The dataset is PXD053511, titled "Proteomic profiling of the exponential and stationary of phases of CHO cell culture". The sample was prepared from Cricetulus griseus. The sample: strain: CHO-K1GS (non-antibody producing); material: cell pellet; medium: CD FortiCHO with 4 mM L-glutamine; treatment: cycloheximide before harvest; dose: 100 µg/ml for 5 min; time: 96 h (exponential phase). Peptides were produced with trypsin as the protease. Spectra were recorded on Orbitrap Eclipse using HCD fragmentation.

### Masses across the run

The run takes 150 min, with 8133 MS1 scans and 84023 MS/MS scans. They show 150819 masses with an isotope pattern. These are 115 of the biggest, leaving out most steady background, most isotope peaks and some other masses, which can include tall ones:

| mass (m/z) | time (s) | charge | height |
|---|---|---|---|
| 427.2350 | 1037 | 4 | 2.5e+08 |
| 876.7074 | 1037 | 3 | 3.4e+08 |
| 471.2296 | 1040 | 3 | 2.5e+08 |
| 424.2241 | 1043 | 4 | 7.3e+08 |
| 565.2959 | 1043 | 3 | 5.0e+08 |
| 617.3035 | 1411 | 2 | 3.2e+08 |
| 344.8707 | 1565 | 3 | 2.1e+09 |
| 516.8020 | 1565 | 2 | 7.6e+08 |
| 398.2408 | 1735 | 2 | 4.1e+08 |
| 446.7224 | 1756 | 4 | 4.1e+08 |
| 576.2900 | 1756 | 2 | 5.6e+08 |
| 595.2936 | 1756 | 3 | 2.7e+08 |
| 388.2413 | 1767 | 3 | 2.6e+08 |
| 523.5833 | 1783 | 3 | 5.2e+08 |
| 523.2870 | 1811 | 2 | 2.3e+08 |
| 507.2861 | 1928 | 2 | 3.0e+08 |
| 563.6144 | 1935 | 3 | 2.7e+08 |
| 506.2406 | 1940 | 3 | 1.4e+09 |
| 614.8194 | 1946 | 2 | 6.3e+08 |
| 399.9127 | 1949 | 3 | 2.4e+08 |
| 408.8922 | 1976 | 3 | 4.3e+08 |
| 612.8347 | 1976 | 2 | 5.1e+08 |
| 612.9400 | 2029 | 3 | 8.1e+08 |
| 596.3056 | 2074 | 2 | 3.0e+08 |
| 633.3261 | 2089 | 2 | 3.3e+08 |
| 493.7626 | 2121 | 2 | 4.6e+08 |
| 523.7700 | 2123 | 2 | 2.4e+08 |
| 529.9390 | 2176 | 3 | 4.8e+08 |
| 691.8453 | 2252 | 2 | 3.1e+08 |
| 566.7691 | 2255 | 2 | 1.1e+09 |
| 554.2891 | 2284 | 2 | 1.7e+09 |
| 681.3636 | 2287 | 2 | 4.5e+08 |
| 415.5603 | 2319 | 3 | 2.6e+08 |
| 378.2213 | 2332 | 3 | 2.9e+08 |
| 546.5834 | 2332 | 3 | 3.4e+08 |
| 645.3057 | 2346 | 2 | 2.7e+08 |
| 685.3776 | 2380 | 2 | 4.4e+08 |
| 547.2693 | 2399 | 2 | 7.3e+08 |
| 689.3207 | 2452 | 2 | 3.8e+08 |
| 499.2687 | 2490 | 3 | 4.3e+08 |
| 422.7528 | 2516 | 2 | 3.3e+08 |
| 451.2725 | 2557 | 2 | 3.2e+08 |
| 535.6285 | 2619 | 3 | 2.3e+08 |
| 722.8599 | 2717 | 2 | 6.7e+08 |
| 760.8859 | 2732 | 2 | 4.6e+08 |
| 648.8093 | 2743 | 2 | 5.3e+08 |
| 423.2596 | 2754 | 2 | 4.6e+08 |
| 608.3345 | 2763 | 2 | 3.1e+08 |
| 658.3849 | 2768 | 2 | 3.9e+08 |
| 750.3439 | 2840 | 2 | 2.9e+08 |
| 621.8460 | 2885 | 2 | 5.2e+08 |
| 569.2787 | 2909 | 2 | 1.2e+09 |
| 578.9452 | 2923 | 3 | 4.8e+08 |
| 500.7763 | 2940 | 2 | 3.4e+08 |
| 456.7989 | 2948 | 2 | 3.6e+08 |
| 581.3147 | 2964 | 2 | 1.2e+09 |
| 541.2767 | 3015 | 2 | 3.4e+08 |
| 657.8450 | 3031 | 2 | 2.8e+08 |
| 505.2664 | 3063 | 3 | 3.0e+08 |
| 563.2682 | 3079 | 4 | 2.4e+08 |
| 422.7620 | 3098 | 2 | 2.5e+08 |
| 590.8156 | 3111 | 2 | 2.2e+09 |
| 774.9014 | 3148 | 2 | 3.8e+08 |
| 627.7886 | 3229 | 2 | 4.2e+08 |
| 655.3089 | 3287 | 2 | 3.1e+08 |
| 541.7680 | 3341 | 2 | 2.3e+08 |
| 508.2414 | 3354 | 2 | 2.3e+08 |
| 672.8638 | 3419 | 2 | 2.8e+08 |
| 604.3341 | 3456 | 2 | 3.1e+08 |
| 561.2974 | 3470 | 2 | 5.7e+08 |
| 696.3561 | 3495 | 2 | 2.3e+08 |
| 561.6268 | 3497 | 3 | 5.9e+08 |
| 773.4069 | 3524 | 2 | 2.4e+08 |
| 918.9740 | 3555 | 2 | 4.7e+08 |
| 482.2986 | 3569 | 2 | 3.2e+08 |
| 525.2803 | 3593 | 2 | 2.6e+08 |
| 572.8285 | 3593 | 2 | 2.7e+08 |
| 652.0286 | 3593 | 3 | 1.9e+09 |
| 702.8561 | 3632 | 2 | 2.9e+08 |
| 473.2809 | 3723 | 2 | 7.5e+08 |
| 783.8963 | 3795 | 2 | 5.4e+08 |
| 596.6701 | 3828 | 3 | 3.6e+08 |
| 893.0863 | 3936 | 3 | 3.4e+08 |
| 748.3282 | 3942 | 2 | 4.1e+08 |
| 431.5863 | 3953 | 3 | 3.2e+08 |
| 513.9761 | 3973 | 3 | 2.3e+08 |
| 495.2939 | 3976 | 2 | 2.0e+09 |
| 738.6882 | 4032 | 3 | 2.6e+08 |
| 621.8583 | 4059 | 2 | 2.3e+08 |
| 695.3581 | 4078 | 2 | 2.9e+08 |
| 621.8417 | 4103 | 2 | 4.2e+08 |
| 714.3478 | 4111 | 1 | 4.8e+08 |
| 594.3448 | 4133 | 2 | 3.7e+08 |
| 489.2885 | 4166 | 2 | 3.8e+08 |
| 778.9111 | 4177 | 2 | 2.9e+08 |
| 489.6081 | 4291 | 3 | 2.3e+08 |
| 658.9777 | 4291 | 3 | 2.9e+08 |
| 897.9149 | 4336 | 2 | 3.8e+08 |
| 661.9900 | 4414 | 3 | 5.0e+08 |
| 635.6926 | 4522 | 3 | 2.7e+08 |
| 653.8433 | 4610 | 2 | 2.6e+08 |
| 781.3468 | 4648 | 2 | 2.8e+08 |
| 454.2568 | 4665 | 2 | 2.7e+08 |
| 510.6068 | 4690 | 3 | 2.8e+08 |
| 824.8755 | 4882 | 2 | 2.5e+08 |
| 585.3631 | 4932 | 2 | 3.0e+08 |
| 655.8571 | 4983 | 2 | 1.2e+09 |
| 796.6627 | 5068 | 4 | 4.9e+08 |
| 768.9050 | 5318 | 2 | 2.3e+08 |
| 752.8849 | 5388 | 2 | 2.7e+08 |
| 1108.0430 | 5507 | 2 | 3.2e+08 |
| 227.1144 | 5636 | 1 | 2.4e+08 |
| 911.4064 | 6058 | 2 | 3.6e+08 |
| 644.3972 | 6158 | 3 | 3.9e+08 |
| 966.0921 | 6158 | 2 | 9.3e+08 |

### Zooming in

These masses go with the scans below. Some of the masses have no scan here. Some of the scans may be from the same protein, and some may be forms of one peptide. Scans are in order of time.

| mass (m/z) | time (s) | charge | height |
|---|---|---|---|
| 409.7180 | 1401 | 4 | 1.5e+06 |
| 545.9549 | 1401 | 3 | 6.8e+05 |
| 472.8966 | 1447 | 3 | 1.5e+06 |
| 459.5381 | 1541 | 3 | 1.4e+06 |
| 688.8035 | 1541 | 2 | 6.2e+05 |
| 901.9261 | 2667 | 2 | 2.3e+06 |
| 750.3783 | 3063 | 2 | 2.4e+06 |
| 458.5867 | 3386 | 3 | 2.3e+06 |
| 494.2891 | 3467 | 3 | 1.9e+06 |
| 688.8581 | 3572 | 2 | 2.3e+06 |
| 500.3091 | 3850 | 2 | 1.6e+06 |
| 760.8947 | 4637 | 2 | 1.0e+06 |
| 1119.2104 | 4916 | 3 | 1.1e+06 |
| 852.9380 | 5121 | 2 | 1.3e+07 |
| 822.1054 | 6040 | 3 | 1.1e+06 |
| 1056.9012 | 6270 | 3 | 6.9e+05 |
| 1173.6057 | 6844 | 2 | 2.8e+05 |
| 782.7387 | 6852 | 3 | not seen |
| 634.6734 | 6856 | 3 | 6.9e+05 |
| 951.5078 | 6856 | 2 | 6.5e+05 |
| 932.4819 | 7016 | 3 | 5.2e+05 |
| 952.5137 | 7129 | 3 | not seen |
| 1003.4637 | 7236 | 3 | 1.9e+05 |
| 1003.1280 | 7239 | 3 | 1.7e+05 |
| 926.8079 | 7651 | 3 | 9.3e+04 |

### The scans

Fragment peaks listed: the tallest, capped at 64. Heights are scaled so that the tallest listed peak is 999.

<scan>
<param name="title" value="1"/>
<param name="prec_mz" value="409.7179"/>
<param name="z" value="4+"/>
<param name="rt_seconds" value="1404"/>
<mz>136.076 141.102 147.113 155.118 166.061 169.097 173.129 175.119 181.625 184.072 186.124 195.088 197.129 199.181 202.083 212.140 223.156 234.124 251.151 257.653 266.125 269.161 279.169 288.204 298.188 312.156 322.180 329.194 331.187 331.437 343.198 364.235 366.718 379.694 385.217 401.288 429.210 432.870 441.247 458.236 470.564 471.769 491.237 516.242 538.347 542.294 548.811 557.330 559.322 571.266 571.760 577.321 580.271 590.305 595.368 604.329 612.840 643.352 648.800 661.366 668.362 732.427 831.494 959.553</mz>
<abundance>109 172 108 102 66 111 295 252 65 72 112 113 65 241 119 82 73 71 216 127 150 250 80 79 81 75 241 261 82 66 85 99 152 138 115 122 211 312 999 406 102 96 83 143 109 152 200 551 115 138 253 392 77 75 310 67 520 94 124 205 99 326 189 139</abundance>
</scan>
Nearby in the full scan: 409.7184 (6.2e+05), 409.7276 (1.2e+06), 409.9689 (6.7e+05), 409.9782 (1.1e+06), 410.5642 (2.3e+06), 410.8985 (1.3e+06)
What each peak is:
| m/z | ion |
|---|---|
| 175.12 | y1 |
| 199.18 | a2 |
| 322.18 | y6++ |
| 329.19 | y3 |
| 364.24 | internal LLH |
| 379.69 | y7++ |
| 432.87 | y12+++ |
| 458.24 | y4 |
| 470.56 | y13+++ |
| 516.24 | y10++ |
| 571.27 | y11-H2O++ |
| 571.76 | y11-NH3++ |
| 580.27 | y11++ |
| 643.35 | y6 |
| 648.80 | y12++ |
Top candidate: LLLHQGTDDGKEGPR, 0.99
From: Nesprin-2 (Syne2, A0A8C2MA03)
Probable second peptide in the scan: GGSLPAGHQVHGHILR (4+), giving b3 202.08, y2 288.20, y3 401.29, y4 538.35, y5 595.37, y6 732.43, y7 831.49, y8 959.55

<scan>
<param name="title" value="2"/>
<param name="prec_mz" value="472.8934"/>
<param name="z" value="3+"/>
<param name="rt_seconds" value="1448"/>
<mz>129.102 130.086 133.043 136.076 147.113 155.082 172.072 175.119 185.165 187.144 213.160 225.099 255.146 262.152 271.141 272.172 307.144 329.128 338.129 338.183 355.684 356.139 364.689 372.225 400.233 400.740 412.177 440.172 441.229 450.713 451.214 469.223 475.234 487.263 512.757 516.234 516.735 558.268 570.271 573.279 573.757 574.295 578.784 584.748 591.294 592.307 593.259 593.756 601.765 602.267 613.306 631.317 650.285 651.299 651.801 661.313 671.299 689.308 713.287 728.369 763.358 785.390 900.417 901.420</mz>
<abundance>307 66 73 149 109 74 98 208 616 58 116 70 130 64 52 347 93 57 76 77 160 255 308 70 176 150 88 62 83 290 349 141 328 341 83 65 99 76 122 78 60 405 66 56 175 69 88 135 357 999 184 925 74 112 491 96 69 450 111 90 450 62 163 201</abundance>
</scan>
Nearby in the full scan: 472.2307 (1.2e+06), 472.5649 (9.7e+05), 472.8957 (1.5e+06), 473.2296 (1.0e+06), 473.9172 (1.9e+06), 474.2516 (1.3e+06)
What each peak is:
| m/z | ion |
|---|---|
| 136.08 | imm(Y) |
| 155.08 | internal GP |
| 175.12 | y1 |
| 225.10 | internal SH |
| 255.15 | y2-NH3 |
| 272.17 | y2 |
| 338.13 | b3-H2O |
| 338.18 | internal SHL |
| 355.68 | y7-H2O++ |
| 356.14 | b3 |
| 364.69 | y7++ |
| 400.23 | y3 |
| 441.23 | a4 |
| 451.21 | b4-H2O |
| 469.22 | b4 |
| 487.26 | y4 |
| 574.30 | y5 |
| 591.29 | y11-NH3++ |
| 613.31 | y6-H2O |
| 631.32 | y6 |
| 661.31 | a6 |
| 671.30 | b6-H2O |
| 689.31 | b6 |
| 728.37 | y7 |
| 785.39 | y8 |
Top candidate: MSHLYGPGSSQPR, 0.90
From: Nesprin-2 (Syne2, A0A8C2MA03)

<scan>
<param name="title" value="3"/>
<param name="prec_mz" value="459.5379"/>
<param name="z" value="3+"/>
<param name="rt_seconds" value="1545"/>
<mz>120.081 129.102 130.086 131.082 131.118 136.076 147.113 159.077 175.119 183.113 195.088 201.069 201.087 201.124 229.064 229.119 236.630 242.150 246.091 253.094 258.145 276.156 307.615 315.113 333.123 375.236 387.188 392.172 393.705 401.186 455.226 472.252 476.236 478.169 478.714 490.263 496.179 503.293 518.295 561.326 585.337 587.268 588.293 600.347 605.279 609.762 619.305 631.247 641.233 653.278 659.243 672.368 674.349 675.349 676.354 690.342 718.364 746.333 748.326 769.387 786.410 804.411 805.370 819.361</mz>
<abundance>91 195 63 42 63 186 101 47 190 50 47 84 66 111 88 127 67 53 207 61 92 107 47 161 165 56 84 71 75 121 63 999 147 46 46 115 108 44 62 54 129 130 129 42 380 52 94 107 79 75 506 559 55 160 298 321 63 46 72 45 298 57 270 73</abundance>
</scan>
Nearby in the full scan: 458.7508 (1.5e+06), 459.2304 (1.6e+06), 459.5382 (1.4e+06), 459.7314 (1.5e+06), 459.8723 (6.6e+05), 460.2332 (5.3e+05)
What each peak is:
| m/z | ion |
|---|---|
| 129.10 | y1-H2O |
| 130.09 | y1-NH3 |
| 136.08 | imm(Y) |
| 147.11 | y1 |
| 195.09 | b2 |
| 258.15 | y2-H2O |
| 276.16 | y2 |
| 387.19 | y3-H2O |
| 476.24 | y4 |
| 478.17 | b5-H2O |
| 496.18 | b5 |
| 587.27 | y5-H2O |
| 605.28 | y5 |
| 631.25 | a6 |
| 641.23 | b6-H2O |
| 659.24 | b6 |
| 718.36 | y6 |
Top candidate: GHGEDYIEAEEK, 0.99
From: Nesprin-2 (Syne2, A0A8C2MA03)
Probable second peptide in the scan: MNSLPAER (2+), giving y1 175.12, b2 246.09, b3 333.12, y4 472.25, y5 585.34, y6 672.37, y7 786.41

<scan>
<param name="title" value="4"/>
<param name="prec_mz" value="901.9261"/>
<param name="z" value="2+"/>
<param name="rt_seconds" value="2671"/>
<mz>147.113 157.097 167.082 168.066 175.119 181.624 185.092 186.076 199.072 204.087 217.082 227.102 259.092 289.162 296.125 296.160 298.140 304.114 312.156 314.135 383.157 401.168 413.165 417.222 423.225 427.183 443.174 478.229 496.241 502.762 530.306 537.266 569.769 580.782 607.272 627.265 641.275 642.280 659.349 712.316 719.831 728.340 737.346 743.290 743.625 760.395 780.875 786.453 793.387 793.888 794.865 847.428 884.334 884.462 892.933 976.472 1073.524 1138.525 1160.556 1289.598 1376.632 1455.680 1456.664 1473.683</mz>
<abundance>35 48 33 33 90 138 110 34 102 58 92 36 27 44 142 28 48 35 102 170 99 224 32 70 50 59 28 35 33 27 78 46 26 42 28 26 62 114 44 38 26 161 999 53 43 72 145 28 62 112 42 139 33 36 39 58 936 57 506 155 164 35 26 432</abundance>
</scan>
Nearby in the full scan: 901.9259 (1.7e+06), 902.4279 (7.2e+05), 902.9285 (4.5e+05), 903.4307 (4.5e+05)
What each peak is:
| m/z | ion |
|---|---|
| 157.10 | internal PS-CO |
| 167.08 | internal PS-H2O |
| 175.12 | y1 |
| 185.09 | internal PS |
| 199.07 | b2-H2O |
| 217.08 | b2 |
| 227.10 | internal PE |
| 289.16 | y2 |
| 296.13 | internal PSE-H2O |
| 304.11 | internal SES |
| 312.16 | b3-H2O |
| 314.14 | internal PSE |
| 401.17 | internal PSES |
| 417.22 | y3 |
| 496.24 | b5-H2O |
| 530.31 | y4 |
| 537.27 | y9++ |
| 580.78 | y10++ |
| 627.27 | internal PSESPE |
| 659.35 | y5 |
| 712.32 | b7-H2O |
| 728.34 | y13-H2O++ |
| 737.35 | y13++ |
| 760.40 | y6 |
| 793.89 | y14++ |
| 847.43 | y7 |
| 976.47 | y8 |
| 1073.52 | y9 |
| 1160.56 | y10 |
| 1289.60 | y11 |
| 1376.63 | y12 |
| 1455.68 | y13-H2O |
| 1456.66 | y13-NH3 |
| 1473.68 | y13 |
Top candidate: ESLPSESPESTELQNR, 0.99
From: Nesprin-2 (Syne2, A0A8C2MA03)

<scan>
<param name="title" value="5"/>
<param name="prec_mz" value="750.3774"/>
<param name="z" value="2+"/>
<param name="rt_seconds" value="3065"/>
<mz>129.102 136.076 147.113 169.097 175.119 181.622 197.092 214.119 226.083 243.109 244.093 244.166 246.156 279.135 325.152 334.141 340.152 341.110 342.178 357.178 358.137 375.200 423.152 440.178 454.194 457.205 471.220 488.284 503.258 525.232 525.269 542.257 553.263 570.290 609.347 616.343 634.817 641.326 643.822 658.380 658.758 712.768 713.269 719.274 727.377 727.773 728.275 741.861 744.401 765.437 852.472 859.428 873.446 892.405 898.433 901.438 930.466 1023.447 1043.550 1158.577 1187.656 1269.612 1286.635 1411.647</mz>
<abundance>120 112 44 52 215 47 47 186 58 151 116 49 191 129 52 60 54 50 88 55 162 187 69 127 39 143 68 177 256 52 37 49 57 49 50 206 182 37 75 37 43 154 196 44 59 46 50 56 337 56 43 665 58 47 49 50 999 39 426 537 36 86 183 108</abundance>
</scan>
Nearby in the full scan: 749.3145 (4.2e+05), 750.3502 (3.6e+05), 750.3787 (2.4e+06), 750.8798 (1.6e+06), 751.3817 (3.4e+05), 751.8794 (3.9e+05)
What each peak is:
| m/z | ion |
|---|---|
| 175.12 | y1 |
| 197.09 | b2-NH3 |
| 214.12 | b2 |
| 243.11 | internal NQ |
| 244.09 | internal QD |
| 246.16 | y2 |
| 325.15 | b3-NH3 |
| 342.18 | b3 |
| 357.18 | internal QDL |
| 358.14 | internal NQD |
| 375.20 | y3 |
| 440.18 | b4-NH3 |
| 457.21 | b4 |
| 471.22 | internal NQDL |
| 503.26 | y4 |
| 553.26 | b5-NH3 |
| 570.29 | b5 |
| 616.34 | y5 |
| 634.82 | y11-H2O++ |
| 641.33 | b6 |
| 643.82 | y11++ |
| 727.38 | y6-NH3 |
| 741.86 | prec-NH3++ |
| 744.40 | y6 |
| 859.43 | y7 |
| 930.47 | y8 |
| 1043.55 | y9 |
| 1158.58 | y10 |
| 1269.61 | y11-NH3 |
| 1286.64 | y11 |
Top candidate: VNQDLADQLQEAR, 0.99
From: Nesprin-2 (Syne2, A0A8C2MA03)

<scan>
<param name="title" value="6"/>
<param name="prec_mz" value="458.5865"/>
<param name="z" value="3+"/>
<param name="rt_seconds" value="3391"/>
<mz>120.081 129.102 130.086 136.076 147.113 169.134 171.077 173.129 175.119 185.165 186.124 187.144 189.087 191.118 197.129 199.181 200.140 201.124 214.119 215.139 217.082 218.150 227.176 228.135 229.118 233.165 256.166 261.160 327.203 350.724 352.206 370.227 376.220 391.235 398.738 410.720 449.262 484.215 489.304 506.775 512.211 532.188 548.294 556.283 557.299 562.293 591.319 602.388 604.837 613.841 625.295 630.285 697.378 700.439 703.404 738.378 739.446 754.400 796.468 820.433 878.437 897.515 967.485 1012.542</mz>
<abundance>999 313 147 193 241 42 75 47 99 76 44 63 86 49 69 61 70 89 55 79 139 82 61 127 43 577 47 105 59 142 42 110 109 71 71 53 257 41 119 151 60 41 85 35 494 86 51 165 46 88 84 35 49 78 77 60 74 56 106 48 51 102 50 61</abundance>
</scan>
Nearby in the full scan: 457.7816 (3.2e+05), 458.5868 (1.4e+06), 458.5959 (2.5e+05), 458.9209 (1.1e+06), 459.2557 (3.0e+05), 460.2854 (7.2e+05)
What each peak is:
| m/z | ion |
|---|---|
| 120.08 | imm(F) |
| 129.10 | y1-H2O |
| 130.09 | y1-NH3 |
| 147.11 | y1 |
| 187.14 | internal LT-CO |
| 189.09 | internal TD-CO |
| 197.13 | internal LT-H2O |
| 199.18 | internal LL-CO |
| 200.14 | y2-H2O |
| 201.12 | y2-NH3 |
| 215.14 | internal LT |
| 217.08 | internal TD |
| 218.15 | y2 |
| 227.18 | internal LL |
| 233.17 | a2 |
| 261.16 | b2 |
| 370.23 | y7++ |
| 376.22 | y4 |
| 398.74 | y8++ |
| 449.26 | y9++ |
| 489.30 | y5 |
| 506.78 | y10++ |
| 548.29 | y11-H2O++ |
| 557.30 | y11++ |
| 602.39 | y6 |
| 604.84 | y12-H2O++ |
| 613.84 | y12++ |
| 739.45 | y7 |
| 796.47 | y8 |
| 897.52 | y9 |
| 1012.54 | y10 |
Top candidate: FLTDTGHLLSAAK, 0.99
From: Nesprin-2 (Syne2, A0A8C2MA03)

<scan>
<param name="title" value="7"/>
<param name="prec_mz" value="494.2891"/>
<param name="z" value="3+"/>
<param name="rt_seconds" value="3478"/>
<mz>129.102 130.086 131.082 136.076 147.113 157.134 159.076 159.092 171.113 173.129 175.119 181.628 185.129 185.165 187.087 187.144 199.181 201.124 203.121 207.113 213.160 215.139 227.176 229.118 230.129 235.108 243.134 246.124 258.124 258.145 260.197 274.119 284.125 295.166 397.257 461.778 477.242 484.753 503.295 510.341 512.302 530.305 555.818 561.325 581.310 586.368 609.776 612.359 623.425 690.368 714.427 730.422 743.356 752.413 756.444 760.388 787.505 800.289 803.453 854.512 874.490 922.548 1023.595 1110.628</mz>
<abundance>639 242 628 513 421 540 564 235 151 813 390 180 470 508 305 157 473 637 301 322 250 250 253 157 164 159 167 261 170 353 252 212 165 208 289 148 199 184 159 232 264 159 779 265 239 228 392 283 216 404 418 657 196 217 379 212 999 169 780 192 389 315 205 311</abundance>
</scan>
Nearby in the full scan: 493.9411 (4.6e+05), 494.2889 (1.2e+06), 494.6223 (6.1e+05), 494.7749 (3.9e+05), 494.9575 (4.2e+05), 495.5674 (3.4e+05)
What each peak is:
| m/z | ion |
|---|---|
| 129.10 | y1-H2O |
| 130.09 | y1-NH3 |
| 131.08 | a2 |
| 147.11 | y1 |
| 159.08 | b2 |
| 258.15 | b3 |
| 260.20 | y2 |
| 397.26 | y3 |
| 461.78 | y8++ |
| 503.30 | y9-H2O++ |
| 510.34 | y4 |
| 512.30 | y9++ |
| 555.82 | y10++ |
| 612.36 | y11++ |
| 623.43 | y5 |
| 922.55 | y8 |
| 1023.60 | y9 |
| 1110.63 | y10 |
Top candidate: SAVLSTGNQLLHLK, 0.99
From: Nesprin-2 (Syne2, A0A8C2MA03)

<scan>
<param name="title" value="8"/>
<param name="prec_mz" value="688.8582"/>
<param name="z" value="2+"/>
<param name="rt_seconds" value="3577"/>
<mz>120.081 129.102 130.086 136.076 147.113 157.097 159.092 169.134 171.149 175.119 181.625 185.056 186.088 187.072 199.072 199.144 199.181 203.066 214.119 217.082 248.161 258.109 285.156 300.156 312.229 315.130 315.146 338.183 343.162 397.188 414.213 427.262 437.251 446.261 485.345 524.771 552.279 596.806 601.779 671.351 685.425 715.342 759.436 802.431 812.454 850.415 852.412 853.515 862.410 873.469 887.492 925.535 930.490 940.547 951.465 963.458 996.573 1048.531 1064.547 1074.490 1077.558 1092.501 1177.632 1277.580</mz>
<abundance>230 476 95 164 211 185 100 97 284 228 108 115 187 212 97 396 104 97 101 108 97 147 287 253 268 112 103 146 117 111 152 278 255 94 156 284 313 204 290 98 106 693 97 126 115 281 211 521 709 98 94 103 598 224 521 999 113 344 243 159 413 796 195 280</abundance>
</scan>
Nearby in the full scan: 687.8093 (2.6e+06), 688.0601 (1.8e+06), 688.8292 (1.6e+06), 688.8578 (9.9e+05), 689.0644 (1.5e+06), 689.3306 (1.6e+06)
What each peak is:
| m/z | ion |
|---|---|
| 120.08 | imm(F) |
| 129.10 | y1-H2O |
| 130.09 | y1-NH3 |
| 147.11 | y1 |
| 187.07 | b2 |
| 300.16 | b3 |
| 446.26 | y4 |
| 802.43 | y7 |
| 873.47 | y8 |
| 930.49 | y9 |
| 1077.56 | y10 |
Top candidate: GEIFGAEQVAEVK, 0.99
From: Nesprin-2 (Syne2, A0A8C2MA03)
Probable second peptide in the scan: VGQETFYDVYR (2+), giving b2 157.10, y1 175.12, b3 285.16, y2 338.18, y3 437.25, y4 552.28, y5 715.34, y6 862.41, y7 963.46, y8 1092.50, y10 1277.58

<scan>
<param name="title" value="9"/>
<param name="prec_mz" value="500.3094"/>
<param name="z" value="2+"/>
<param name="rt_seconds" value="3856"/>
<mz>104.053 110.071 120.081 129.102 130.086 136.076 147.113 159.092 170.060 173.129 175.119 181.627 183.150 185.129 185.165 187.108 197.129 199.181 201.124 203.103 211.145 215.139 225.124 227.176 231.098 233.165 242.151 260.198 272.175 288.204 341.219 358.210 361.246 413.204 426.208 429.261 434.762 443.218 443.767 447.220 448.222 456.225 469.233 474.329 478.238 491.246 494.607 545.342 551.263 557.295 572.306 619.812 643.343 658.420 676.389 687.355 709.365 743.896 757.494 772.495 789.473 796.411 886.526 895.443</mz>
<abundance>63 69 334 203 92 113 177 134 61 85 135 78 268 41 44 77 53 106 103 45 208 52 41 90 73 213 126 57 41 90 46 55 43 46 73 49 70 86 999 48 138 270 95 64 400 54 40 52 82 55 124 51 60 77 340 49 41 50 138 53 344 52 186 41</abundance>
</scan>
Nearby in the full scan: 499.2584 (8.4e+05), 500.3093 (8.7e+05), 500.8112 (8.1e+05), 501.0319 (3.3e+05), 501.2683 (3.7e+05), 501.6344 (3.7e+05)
What each peak is:
| m/z | ion |
|---|---|
| 129.10 | y1-H2O |
| 130.09 | y1-NH3 |
| 147.11 | y1 |
| 183.15 | a2 |
| 211.15 | b2 |
| 260.20 | y2 |
| 361.25 | y3 |
| 413.20 | internal PLSD |
| 434.76 | y8-H2O++ |
| 443.77 | y8++ |
| 474.33 | y4 |
| 676.39 | y6 |
| 789.47 | y7 |
| 886.53 | y8 |
Top candidate: LPLSDITIK, 0.99
From: Nesprin-2 (Syne2, A0A8C2MA03)

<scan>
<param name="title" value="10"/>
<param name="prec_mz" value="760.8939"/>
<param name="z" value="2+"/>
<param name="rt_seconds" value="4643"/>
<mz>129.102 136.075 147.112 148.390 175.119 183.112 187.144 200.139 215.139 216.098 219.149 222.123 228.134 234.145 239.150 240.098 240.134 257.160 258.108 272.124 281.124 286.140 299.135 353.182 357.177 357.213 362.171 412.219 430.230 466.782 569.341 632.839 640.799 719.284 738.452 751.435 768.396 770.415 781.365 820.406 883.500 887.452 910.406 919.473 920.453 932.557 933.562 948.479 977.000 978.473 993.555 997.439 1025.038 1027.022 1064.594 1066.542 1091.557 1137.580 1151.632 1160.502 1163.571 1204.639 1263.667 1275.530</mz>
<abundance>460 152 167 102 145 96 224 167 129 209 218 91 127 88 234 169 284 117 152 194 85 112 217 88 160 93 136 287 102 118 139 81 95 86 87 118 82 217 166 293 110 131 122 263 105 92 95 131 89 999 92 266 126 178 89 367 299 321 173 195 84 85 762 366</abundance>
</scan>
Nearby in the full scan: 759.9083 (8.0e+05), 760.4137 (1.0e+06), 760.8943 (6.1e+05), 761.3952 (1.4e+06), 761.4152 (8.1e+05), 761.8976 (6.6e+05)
What each peak is:
| m/z | ion |
|---|---|
| 129.10 | y1-H2O |
| 147.11 | y1 |
| 216.10 | b2 |
| 299.14 | b3-H2O |
| 412.22 | b4-H2O |
| 430.23 | b4 |
| 978.47 | y8 |
| 1091.56 | y9 |
| 1204.64 | y10 |
Top candidate: NTTLLPEC[+57.0215]FNALK, 0.90
From: Nesprin-2 (Syne2, A0A8C2MA03)
Probable second peptide in the scan: VFDYSEYWEGAR (2+), giving y1 175.12, b3 362.17, y6 781.37, y7 910.41, y8 997.44, y9 1160.50, y10 1275.53

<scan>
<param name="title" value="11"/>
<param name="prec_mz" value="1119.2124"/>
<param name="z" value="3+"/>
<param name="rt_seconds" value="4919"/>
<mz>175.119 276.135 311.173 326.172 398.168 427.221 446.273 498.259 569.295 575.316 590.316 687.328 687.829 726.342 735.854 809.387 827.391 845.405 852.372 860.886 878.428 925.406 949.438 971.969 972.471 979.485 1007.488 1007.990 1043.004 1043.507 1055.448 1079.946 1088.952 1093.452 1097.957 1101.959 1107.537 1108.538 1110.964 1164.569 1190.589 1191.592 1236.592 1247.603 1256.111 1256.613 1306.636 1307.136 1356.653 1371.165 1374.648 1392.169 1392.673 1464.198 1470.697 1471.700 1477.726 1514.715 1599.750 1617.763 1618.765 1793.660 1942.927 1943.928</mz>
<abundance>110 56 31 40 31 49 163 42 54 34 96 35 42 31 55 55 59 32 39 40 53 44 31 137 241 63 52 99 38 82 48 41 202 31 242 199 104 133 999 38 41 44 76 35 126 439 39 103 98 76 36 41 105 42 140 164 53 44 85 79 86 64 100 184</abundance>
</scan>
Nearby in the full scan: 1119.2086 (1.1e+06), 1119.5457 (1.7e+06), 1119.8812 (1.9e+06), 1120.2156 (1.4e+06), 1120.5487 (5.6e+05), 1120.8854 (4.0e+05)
What each peak is:
| m/z | ion |
|---|---|
| 175.12 | y1 |
| 276.14 | internal GAF |
| 311.17 | b3-H2O |
| 326.17 | internal PLD |
| 427.22 | internal PSIE |
| 498.26 | internal PSIEA |
| 569.30 | internal PSIEAA |
| 575.32 | y5 |
| 687.33 | y12++ |
| 687.83 | y12++ isotope |
| 726.34 | b8-H2O |
| 735.85 | y13++ |
| 809.39 | y14++ |
| 827.39 | b9-H2O |
| 845.41 | b9 |
| 971.97 | y17++ |
| 972.47 | y17++ isotope |
| 979.49 | y9 |
| 1007.49 | y18++ |
| 1007.99 | y18++ isotope |
| 1043.00 | y19++ |
| 1043.51 | y19++ isotope |
| 1107.54 | y10 |
| 1108.54 | y10 isotope |
| 1236.59 | y11 |
| 1247.60 | y23-NH3++ |
| 1256.11 | y23++ |
| 1306.64 | y24++ |
| 1307.14 | y24++ isotope |
| 1470.70 | y13 |
| 1471.70 | y13 isotope |
| 1599.75 | y14-H2O |
| 1617.76 | y14 |
| 1618.77 | y14 isotope |
| 1942.93 | y17 |
| 1943.93 | y17 isotope |
Top candidate: LSQTGEGATPSIEAAPLDFPHEQGAFEATVER, 0.90
From: Nesprin-2 (Syne2, A0A8C2MA03)

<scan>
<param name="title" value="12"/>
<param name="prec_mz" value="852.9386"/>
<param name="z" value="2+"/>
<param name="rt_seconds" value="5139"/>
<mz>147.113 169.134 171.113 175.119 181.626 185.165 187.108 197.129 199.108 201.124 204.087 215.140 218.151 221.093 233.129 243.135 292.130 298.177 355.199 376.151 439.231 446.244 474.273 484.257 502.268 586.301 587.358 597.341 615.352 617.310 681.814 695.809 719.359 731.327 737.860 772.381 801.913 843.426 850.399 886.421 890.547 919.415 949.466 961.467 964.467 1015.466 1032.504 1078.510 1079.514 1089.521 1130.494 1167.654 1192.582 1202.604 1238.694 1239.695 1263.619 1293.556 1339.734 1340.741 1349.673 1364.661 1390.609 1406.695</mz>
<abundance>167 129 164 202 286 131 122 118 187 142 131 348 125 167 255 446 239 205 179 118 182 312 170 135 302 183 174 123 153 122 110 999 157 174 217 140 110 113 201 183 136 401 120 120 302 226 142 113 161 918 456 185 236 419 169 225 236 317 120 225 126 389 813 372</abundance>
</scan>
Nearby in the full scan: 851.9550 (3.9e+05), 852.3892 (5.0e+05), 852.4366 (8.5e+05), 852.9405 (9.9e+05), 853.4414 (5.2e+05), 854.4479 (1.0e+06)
What each peak is:
| m/z | ion |
|---|---|
| 147.11 | y1 |
| 171.11 | a2 |
| 199.11 | b2 |
| 201.12 | y2-NH3 |
| 218.15 | y2 |
| 298.18 | b3 |
| 355.20 | b4 |
| 446.24 | y4 |
| 474.27 | a5 |
| 484.26 | b5-H2O |
| 502.27 | b5 |
| 587.36 | a6 |
| 597.34 | b6-H2O |
| 615.35 | b6 |
| 617.31 | y6 |
| 731.33 | y7-NH3 |
| 801.91 | y16++ |
| 843.43 | prec-H2O++ |
| 919.42 | y9 |
| 1015.47 | y10-NH3 |
| 1032.50 | y10 |
| 1089.52 | y11 |
| 1202.60 | y12 |
| 1349.67 | y13 |
| 1406.70 | y14 |
Top candidate: TPVGFIGLGNMGNPMAK via the M+1 peak, 0.90
From: 3-hydroxyisobutyrate dehydrogenase (Hibadh, A0A8C2QE64)
Probable second peptide in the scan: ELAPYDENWFYTR (2+), giving y1 175.12, b2 243.14, y3 439.23, y4 586.30, y5 772.38, y6 886.42, y8 1130.49, y9 1293.56, y10 1390.61

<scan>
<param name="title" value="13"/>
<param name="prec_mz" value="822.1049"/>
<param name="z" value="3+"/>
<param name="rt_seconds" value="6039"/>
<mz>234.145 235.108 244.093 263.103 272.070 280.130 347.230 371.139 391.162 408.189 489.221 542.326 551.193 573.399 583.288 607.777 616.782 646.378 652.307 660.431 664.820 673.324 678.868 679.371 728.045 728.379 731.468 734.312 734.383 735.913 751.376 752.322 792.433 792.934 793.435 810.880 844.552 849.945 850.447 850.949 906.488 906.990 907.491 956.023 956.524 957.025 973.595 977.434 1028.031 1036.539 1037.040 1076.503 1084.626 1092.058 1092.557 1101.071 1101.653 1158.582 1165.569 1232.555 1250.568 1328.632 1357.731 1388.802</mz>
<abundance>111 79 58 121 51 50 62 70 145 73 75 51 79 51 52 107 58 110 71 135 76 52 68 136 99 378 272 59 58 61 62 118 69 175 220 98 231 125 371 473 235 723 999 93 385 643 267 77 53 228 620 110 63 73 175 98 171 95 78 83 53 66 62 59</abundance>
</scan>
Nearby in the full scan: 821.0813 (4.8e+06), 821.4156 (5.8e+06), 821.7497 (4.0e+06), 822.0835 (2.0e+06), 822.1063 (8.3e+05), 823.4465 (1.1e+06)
What each peak is:
| m/z | ion |
|---|---|
| 489.22 | b8++ |
| 542.33 | y10-H2O++ |
| 573.40 | y5 |
| 616.78 | b11-H2O++ |
| 660.43 | y6 |
| 673.32 | b12-H2O++ |
| 731.47 | y7 |
| 734.31 | b6-H2O |
| 752.32 | b6 |
| 810.88 | b14++ |
| 844.55 | y8 |
| 973.60 | y9 |
| 977.43 | b8 |
| 1076.50 | b9 |
| 1084.63 | y10-NH3 |
| 1101.65 | y10 |
| 1232.56 | b11-H2O |
| 1250.57 | b11 |
| 1388.80 | y13 |
Top candidate: ELEDHQPQVSSLQEIASSLLIK, 0.90
From: Nesprin-2 (Syne2, A0A8C2MA03)
Probable second peptide in the scan: FDQC[+57.0215]VLDNLGWVRPDLGELSK (3+), giving y2 234.15, b2 263.10, y3 347.23, b3 391.16, b4 551.19, y6 646.38

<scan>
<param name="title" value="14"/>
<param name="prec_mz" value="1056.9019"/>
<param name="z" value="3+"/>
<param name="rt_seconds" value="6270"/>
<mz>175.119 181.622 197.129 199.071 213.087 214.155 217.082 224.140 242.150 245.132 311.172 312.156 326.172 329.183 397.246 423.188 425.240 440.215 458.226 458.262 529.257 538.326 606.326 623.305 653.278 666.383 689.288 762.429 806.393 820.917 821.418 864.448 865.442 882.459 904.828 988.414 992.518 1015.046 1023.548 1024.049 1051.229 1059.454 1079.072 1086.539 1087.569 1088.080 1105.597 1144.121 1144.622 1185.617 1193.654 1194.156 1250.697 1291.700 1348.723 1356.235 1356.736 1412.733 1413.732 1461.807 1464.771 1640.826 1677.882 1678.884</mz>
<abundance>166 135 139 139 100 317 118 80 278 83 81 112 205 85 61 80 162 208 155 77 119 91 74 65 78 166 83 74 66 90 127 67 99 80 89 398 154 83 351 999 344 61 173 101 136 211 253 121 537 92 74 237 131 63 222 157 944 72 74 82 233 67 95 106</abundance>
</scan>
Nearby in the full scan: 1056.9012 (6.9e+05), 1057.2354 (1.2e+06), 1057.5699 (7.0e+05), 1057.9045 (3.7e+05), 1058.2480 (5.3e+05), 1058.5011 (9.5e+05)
What each peak is:
| m/z | ion |
|---|---|
| 214.16 | a2 |
| 224.14 | b2-H2O |
| 242.15 | b2 |
| 311.17 | b3-H2O |
| 312.16 | b3-NH3 |
| 326.17 | internal PDL |
| 329.18 | b3 |
| 425.24 | internal PDLV |
| 440.22 | b4-H2O |
| 458.23 | b4 |
| 538.33 | internal PDLVL |
| 606.33 | y5 |
| 653.28 | b6-NH3 |
| 666.38 | internal PDLVLQ |
| 762.43 | y6 |
| 864.45 | b8-H2O |
| 882.46 | b8 |
| 992.52 | y8 |
| 1023.55 | y19++ |
| 1051.23 | prec-NH3+++ |
| 1079.07 | y20-NH3++ |
| 1087.57 | y20++ |
| 1088.08 | y20++ isotope |
| 1105.60 | y9 |
| 1144.12 | y21++ |
| 1193.65 | y22++ |
| 1291.70 | b12 |
| 1348.72 | y12 |
| 1356.24 | y25++ |
| 1461.81 | y13 |
| 1677.88 | y15 |
| 1678.88 | y15 isotope |
Top candidate: QLSEPDLVLQPASLSELGSVITERPQFSK, 0.99
From: Nesprin-2 (Syne2, A0A8C2MA03)

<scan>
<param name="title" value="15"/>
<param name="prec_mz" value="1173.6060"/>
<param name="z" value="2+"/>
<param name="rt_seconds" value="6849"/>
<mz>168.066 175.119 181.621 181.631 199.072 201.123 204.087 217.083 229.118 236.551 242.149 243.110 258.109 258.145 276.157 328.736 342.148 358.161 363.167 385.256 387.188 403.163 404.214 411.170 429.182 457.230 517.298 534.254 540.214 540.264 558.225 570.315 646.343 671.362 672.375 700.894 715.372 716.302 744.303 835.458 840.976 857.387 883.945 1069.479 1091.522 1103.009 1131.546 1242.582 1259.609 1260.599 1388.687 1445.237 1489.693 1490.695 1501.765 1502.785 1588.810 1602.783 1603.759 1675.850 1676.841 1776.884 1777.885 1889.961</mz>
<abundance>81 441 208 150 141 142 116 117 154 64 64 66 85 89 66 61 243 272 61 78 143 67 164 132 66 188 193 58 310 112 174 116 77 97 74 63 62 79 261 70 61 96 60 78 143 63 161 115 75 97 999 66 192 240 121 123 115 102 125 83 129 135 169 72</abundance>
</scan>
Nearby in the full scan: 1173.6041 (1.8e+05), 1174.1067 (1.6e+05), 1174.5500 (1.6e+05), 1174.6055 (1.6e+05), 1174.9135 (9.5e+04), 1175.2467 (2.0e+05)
What each peak is:
| m/z | ion |
|---|---|
| 175.12 | y1 |
| 201.12 | a2 |
| 229.12 | b2 |
| 358.16 | b3 |
| 457.23 | b4 |
| 534.25 | y4 |
| 570.32 | b5 |
| 671.36 | b6 |
| 1091.52 | y9 |
| 1388.69 | y12 |
| 1501.77 | y13 |
| 1588.81 | y14 |
| 1675.85 | y15 |
| 1676.84 | y15 isotope |
| 1776.88 | y16 |
| 1777.89 | y16 isotope |
| 1889.96 | y17 |
Top candidate: DLEVLTSSLPSLSLVEETEER, 0.99
From: Nesprin-2 (Syne2, A0A8C2MA03)

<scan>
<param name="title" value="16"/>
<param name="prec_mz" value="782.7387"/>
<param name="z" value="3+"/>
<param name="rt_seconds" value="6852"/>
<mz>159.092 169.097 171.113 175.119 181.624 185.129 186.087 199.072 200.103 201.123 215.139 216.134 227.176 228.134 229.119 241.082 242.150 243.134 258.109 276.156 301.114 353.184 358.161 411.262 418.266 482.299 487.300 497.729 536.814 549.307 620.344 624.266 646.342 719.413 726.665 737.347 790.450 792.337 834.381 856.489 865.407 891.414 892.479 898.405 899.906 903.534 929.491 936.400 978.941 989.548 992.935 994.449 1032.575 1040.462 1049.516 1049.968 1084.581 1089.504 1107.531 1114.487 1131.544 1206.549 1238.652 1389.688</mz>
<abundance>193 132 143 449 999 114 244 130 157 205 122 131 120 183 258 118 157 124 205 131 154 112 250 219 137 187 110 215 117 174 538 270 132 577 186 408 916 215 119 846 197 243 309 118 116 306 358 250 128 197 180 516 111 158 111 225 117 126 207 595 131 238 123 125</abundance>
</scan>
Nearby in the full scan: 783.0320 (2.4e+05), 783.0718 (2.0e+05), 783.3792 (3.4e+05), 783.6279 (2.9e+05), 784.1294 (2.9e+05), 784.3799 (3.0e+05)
The same neutral mass as scan 15, at another charge and at about the same time. Recurring here: that scan's b2, b3 and y1.
What each peak is:
| m/z | ion |
|---|---|
| 175.12 | y1 |
| 201.12 | a2 |
| 229.12 | b2 |
| 358.16 | b3 |
| 792.34 | y6 |
| 891.41 | y7 |
Top candidate: DLEVLTSSLPSLSLVEETEER, 0.90
From: Nesprin-2 (Syne2, A0A8C2MA03)
Probable second peptide in the scan: GQDMETEAHQNKLEEMINELAVAMTAVK (4+), giving b2 186.09, b3 301.11, y4 418.27, y5 549.31, y6 620.34, y7 719.41, y8 790.45, y9 903.53, y10 1032.58

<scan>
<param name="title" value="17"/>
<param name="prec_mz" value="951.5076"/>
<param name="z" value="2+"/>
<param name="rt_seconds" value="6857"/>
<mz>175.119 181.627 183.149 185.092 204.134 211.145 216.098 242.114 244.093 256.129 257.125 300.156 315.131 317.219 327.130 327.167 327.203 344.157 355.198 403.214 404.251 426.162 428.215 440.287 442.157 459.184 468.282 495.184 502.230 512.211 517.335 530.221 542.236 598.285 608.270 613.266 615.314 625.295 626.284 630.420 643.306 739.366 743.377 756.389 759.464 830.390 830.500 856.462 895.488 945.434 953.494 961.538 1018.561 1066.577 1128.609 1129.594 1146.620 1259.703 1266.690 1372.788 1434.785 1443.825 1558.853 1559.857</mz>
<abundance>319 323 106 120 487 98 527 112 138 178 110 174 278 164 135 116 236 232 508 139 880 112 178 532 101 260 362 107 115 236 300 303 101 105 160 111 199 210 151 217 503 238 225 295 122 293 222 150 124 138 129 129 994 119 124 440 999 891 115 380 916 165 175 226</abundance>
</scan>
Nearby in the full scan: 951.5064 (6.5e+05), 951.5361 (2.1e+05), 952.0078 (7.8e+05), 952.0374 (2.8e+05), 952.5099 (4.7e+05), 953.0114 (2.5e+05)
What each peak is:
| m/z | ion |
|---|---|
| 204.13 | y2 |
| 216.10 | b2 |
| 244.09 | internal QD |
| 257.13 | internal QQ |
| 300.16 | internal DAL |
| 315.13 | internal QDA |
| 317.22 | y3 |
| 327.13 | b3-NH3 |
| 344.16 | b3 |
| 404.25 | y4 |
| 428.22 | internal QDAL |
| 442.16 | b4-NH3 |
| 459.18 | b4 |
| 502.23 | a5 |
| 512.21 | b5-H2O |
| 517.34 | y5 |
| 530.22 | b5 |
| 615.31 | a6 |
| 625.30 | b6-H2O |
| 626.28 | b6-NH3 |
| 630.42 | y6 |
| 643.31 | b6 |
| 739.37 | b7-NH3 |
| 756.39 | b7 |
| 759.46 | y7 |
| 830.50 | y8 |
| 961.54 | y9 |
| 1018.56 | y10 |
| 1128.61 | y11-H2O |
| 1129.59 | y11-NH3 |
| 1146.62 | y11 |
| 1259.70 | y12 |
| 1372.79 | y13 |
| 1443.83 | y14 |
| 1558.85 | y15 |
| 1559.86 | y15 isotope |
Top candidate: SQQDALIQGMAELISIGK, 0.99
From: Nesprin-2 (Syne2, A0A8C2MA03)
Probable second peptide in the scan: LPSGLPASLLTLYLDSNK (2+), giving b2 211.15, b4 355.20, b5 468.28, y8 953.49, y9 1066.58, y11 1266.69, y13 1434.79

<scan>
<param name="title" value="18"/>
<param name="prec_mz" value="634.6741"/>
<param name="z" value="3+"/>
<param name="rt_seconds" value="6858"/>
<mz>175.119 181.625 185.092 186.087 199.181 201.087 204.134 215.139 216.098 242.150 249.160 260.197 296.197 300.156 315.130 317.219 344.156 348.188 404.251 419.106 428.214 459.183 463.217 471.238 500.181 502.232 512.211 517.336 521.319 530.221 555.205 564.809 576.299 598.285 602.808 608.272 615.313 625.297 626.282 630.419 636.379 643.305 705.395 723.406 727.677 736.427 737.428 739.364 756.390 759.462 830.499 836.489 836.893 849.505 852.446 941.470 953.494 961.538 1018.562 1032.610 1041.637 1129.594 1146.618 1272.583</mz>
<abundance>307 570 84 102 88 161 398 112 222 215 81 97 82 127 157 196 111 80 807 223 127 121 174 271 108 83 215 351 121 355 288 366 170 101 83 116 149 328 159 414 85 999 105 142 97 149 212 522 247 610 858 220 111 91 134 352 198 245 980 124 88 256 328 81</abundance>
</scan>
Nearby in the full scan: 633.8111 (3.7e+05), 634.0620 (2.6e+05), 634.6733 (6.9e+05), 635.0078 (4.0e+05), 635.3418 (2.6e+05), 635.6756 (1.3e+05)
Same neutral mass as scan 17, in a different charge state and at about the same time. The peaks in common include that scan's y4, y5, y6, y7, y8, y9, y10 and y11.
What each peak is:
| m/z | ion |
|---|---|
| 186.09 | internal QG |
| 201.09 | internal AE |
| 204.13 | y2 |
| 216.10 | b2 |
| 242.15 | internal IQ |
| 300.16 | internal DAL |
| 315.13 | internal QDA |
| 317.22 | y3 |
| 344.16 | b3 |
| 404.25 | y4 |
| 428.21 | internal QDAL |
| 459.18 | b4 |
| 512.21 | b5-H2O |
| 517.34 | y5 |
| 530.22 | b5 |
| 564.81 | y11-H2O++ |
| 615.31 | a6 |
| 625.30 | b6-H2O |
| 626.28 | b6-NH3 |
| 630.42 | y6 |
| 643.31 | b6 |
| 739.36 | b7-NH3 |
| 756.39 | b7 |
| 759.46 | y7 |
| 830.50 | y8 |
| 941.47 | b9 |
| 961.54 | y9 |
| 1018.56 | y10 |
| 1129.59 | y11-NH3 |
| 1146.62 | y11 |
| 1272.58 | b12 |
Top candidate: SQQDALIQGMAELISIGK, 0.99
From: Nesprin-2 (Syne2, A0A8C2MA03)
Probable second peptide in the scan: LPSGLPASLLTLYLDSNK (3+), giving y3 348.19, y4 463.22, y5 576.30, b8 723.41, b9 836.49, y7 852.45, y8 953.49

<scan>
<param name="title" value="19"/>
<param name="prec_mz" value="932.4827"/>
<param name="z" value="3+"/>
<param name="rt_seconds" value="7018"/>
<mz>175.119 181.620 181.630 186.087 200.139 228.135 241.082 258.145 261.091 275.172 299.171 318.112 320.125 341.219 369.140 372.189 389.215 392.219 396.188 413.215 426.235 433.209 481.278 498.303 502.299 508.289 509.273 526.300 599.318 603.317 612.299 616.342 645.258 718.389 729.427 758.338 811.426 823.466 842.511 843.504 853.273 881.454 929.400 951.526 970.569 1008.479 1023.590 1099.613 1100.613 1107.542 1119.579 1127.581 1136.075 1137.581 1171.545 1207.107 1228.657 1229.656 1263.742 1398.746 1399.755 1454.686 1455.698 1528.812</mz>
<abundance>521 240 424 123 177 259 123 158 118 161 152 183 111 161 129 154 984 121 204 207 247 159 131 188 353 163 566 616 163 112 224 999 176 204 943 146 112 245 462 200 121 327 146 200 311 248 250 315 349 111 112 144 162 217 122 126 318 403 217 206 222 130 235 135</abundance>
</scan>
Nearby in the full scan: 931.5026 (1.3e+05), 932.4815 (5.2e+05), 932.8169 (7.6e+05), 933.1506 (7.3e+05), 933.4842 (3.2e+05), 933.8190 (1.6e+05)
What each peak is:
| m/z | ion |
|---|---|
| 186.09 | internal AN |
| 200.14 | a2 |
| 228.14 | b2 |
| 258.15 | y2-NH3 |
| 261.09 | internal EM |
| 275.17 | y2 |
| 299.17 | b3 |
| 318.11 | internal GEM |
| 341.22 | internal ILN |
| 372.19 | y3-NH3 |
| 389.22 | y3 |
| 396.19 | b4-NH3 |
| 413.22 | b4 |
| 426.24 | internal PSLQ |
| 498.30 | a5 |
| 502.30 | y4 |
| 508.29 | b5-H2O |
| 509.27 | b5-NH3 |
| 526.30 | b5 |
| 599.32 | y5-NH3 |
| 612.30 | internal PSLQGE |
| 616.34 | y5 |
| 729.43 | y6 |
| 823.47 | b8 |
| 842.51 | y7 |
| 951.53 | b9 |
| 970.57 | y8 |
| 1099.61 | y9 |
| 1100.61 | y9 isotope |
| 1119.58 | b11-H2O |
| 1137.58 | b11 |
| 1228.66 | y10 |
| 1229.66 | y10 isotope |
| 1454.69 | b14 |
Top candidate: QVANLPSLQGEMEGLEEQILNLNQK, 0.99
From: Nesprin-2 (Syne2, A0A8C2MA03)

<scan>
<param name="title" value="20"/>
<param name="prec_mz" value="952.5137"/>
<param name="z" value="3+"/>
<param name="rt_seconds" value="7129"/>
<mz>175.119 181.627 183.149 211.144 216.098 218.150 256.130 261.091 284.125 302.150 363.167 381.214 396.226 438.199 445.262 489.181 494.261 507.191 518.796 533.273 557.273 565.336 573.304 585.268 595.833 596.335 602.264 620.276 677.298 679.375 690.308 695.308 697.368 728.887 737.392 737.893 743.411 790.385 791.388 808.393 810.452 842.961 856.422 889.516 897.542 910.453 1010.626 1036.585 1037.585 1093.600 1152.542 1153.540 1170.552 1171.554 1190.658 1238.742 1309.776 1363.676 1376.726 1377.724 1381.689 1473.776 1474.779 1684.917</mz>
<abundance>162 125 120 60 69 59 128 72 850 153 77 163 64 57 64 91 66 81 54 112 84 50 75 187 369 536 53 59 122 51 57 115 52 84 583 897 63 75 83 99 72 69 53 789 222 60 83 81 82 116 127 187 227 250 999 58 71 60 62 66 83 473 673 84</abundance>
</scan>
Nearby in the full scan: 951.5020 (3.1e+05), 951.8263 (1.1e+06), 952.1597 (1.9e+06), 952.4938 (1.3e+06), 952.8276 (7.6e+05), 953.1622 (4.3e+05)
What each peak is:
| m/z | ion |
|---|---|
| 897.54 | y8 |
| 1010.63 | y9 |
| 1238.74 | y11 |
| 1309.78 | y12 |
Top candidate: FQQLANINMSGNNLADILPLALQDLK via the M+1 peak, 0.60; or PLVQPGSGPGAELPFFRALLARASC[+57.0215]SR via the M+1 peak, 0.10
More than one peptide fits the precursor and some of the fragments.
From: Nesprin-2 (Syne2, A0A8C2MA03), if the peptide is right

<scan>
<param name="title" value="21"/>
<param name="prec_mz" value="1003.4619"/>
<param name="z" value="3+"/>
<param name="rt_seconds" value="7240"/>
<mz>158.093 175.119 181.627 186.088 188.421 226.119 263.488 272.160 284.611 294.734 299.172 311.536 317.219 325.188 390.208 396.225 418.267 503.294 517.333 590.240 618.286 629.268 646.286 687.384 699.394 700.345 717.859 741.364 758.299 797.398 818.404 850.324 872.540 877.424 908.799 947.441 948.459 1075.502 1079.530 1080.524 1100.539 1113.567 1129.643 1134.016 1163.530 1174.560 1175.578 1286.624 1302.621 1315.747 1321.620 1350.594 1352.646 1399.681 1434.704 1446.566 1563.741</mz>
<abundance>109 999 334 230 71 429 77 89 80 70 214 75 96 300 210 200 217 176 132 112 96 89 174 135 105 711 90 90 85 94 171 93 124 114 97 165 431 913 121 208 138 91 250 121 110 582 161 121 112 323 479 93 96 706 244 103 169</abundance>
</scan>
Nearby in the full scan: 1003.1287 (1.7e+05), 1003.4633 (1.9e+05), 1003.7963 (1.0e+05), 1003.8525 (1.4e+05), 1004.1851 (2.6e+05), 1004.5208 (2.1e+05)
What each peak is:
| m/z | ion |
|---|---|
| 158.09 | a2 |
| 175.12 | y1 |
| 186.09 | b2 |
| 226.12 | internal PQ |
| 272.16 | internal AIS |
| 299.17 | b3 |
| 325.19 | internal PQV |
| 390.21 | y3 |
| 396.23 | internal PQVA |
| 503.29 | y4 |
| 646.29 | b6 |
| 700.35 | y13++ |
| 741.36 | b7-H2O |
| 818.40 | y7 |
| 947.44 | y8 |
| 1075.50 | y10 |
| 1163.53 | b10 |
| 1174.56 | y11 |
| 1302.62 | y12 |
| 1399.68 | y13 |
Top candidate: NAISEMISWMNAMEPQVAGEDAELSQR via the M+1 peak, 0.98
From: Nesprin-2 (Syne2, A0A8C2MA03)

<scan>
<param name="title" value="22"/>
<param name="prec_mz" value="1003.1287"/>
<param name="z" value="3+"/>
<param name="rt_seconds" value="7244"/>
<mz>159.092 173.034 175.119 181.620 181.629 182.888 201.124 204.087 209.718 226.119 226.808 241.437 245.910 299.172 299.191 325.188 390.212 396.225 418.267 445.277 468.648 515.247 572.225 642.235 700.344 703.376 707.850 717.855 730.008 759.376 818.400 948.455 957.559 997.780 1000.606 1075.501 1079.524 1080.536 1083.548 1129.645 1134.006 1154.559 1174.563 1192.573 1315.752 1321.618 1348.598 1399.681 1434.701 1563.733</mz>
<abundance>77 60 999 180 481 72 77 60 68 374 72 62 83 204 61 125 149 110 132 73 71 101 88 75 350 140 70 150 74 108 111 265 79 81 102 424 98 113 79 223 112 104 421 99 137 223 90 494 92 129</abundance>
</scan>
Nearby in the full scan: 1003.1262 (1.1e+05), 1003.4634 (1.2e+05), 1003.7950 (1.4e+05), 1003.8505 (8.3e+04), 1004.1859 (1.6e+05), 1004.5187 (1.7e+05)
What each peak is:
| m/z | ion |
|---|---|
| 159.09 | imm(W) |
| 175.12 | y1 |
| 201.12 | internal IS |
| 226.12 | internal PQ |
| 299.17 | b3 |
| 325.19 | internal PQV |
| 390.21 | y3 |
| 396.23 | internal PQVA |
| 515.25 | b5 |
| 700.34 | y13++ |
| 703.38 | y6 |
| 759.38 | b7 |
| 818.40 | y7 |
| 1075.50 | y10 |
| 1174.56 | y11 |
| 1348.60 | b12 |
| 1399.68 | y13 |
Top candidate: NAISEMISWMNAMEPQVAGEDAELSQR, 0.90
From: Nesprin-2 (Syne2, A0A8C2MA03)

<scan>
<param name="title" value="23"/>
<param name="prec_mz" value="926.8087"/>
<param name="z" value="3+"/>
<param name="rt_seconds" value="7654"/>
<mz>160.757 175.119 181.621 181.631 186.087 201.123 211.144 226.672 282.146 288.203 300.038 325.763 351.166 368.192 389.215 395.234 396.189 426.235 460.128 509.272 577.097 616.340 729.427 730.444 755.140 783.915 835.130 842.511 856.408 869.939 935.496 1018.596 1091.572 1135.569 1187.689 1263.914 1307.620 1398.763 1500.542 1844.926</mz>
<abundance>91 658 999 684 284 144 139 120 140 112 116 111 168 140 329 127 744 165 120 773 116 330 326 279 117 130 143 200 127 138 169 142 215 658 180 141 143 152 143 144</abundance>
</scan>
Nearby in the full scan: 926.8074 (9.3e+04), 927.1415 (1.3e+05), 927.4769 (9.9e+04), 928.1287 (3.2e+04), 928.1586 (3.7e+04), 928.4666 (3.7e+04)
Against scan 19, this peptide measures about 17.02 Da lighter. The peaks in common include scan 19's y3, y5, y6 and y7. Shifted by that mass: scan 19's b3 to 282.15, b4 to 396.19, b5 to 509.27.
What each peak is:
| m/z | ion |
|---|---|
| 282.15 | b3 |
| 368.19 | a4 |
| 389.22 | y3 |
| 396.19 | b4 |
| 426.24 | internal PSLQ |
| 509.27 | b5 |
| 616.34 | y5 |
| 729.43 | y6 |
| 842.51 | y7 |
| 1135.57 | y20++ |
| 1398.76 | y12 |
| 1844.93 | y16 |
Top candidate: [-17.0265]-QVANLPSLQGEMEGLEEQILNLNQK, 0.90
From: Nesprin-2 (Syne2, A0A8C2MA03)

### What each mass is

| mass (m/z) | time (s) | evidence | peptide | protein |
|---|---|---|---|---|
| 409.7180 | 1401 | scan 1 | LLLHQGTDDGKEGPR | Syne2 |
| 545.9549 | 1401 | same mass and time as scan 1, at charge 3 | LLLHQGTDDGKEGPR | Syne2 |
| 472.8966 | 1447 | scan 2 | MSHLYGPGSSQPR | Syne2 |
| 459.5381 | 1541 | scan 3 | GHGEDYIEAEEK | Syne2 |
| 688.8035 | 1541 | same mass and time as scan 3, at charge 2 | GHGEDYIEAEEK | Syne2 |
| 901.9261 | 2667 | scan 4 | ESLPSESPESTELQNR | Syne2 |
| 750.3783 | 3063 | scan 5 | VNQDLADQLQEAR | Syne2 |
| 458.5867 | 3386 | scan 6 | FLTDTGHLLSAAK | Syne2 |
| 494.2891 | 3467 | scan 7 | SAVLSTGNQLLHLK | Syne2 |
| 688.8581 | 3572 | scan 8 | GEIFGAEQVAEVK | Syne2 |
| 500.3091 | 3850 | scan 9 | LPLSDITIK | Syne2 |
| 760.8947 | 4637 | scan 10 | NTTLLPEC[+57.0215]FNALK | Syne2 |
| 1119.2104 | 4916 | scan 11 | LSQTGEGATPSIEAAPLDFPHEQGAFEATVER | Syne2 |
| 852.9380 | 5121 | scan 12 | TPVGFIGLGNMGNPMAK via the M+1 peak | Hibadh |
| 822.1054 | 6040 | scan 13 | ELEDHQPQVSSLQEIASSLLIK | Syne2 |
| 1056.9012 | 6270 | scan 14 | QLSEPDLVLQPASLSELGSVITERPQFSK | Syne2 |
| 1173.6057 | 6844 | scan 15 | DLEVLTSSLPSLSLVEETEER | Syne2 |
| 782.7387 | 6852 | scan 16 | DLEVLTSSLPSLSLVEETEER | Syne2 |
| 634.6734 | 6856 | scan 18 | SQQDALIQGMAELISIGK | Syne2 |
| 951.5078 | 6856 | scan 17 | SQQDALIQGMAELISIGK | Syne2 |
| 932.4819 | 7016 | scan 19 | QVANLPSLQGEMEGLEEQILNLNQK | Syne2 |
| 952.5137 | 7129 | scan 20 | FQQLANINMSGNNLADILPLALQDLK via the M+1 peak (uncertain) | Syne2, if the peptide is right |
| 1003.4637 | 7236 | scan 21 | NAISEMISWMNAMEPQVAGEDAELSQR via the M+1 peak | Syne2 |
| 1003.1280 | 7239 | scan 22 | NAISEMISWMNAMEPQVAGEDAELSQR | Syne2 |
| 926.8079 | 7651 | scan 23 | [-17.0265]-QVANLPSLQGEMEGLEEQILNLNQK | Syne2 |

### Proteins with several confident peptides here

- Scans 1, 2, 3, 4, 5, 6, 7, 8, 9, 10, 11, 13, 14, 15, 16, 17, 18, 19, 21, 22 and 23: 17 peptides of Nesprin-2 (Syne2, A0A8C2MA03). These scans cover residues 4026-4050, 4197-4228, 4347-4375, 4595-4607, 4734-4751, 4804-4816, 4849-4869, 5002-5015, 5059-5085, 5365-5377, 5555-5563, 5712-5724, 6514-6528, 6639-6654, 6732-6765 and 6837-6849 of its 6909 residues. Scan 20 may belong here too.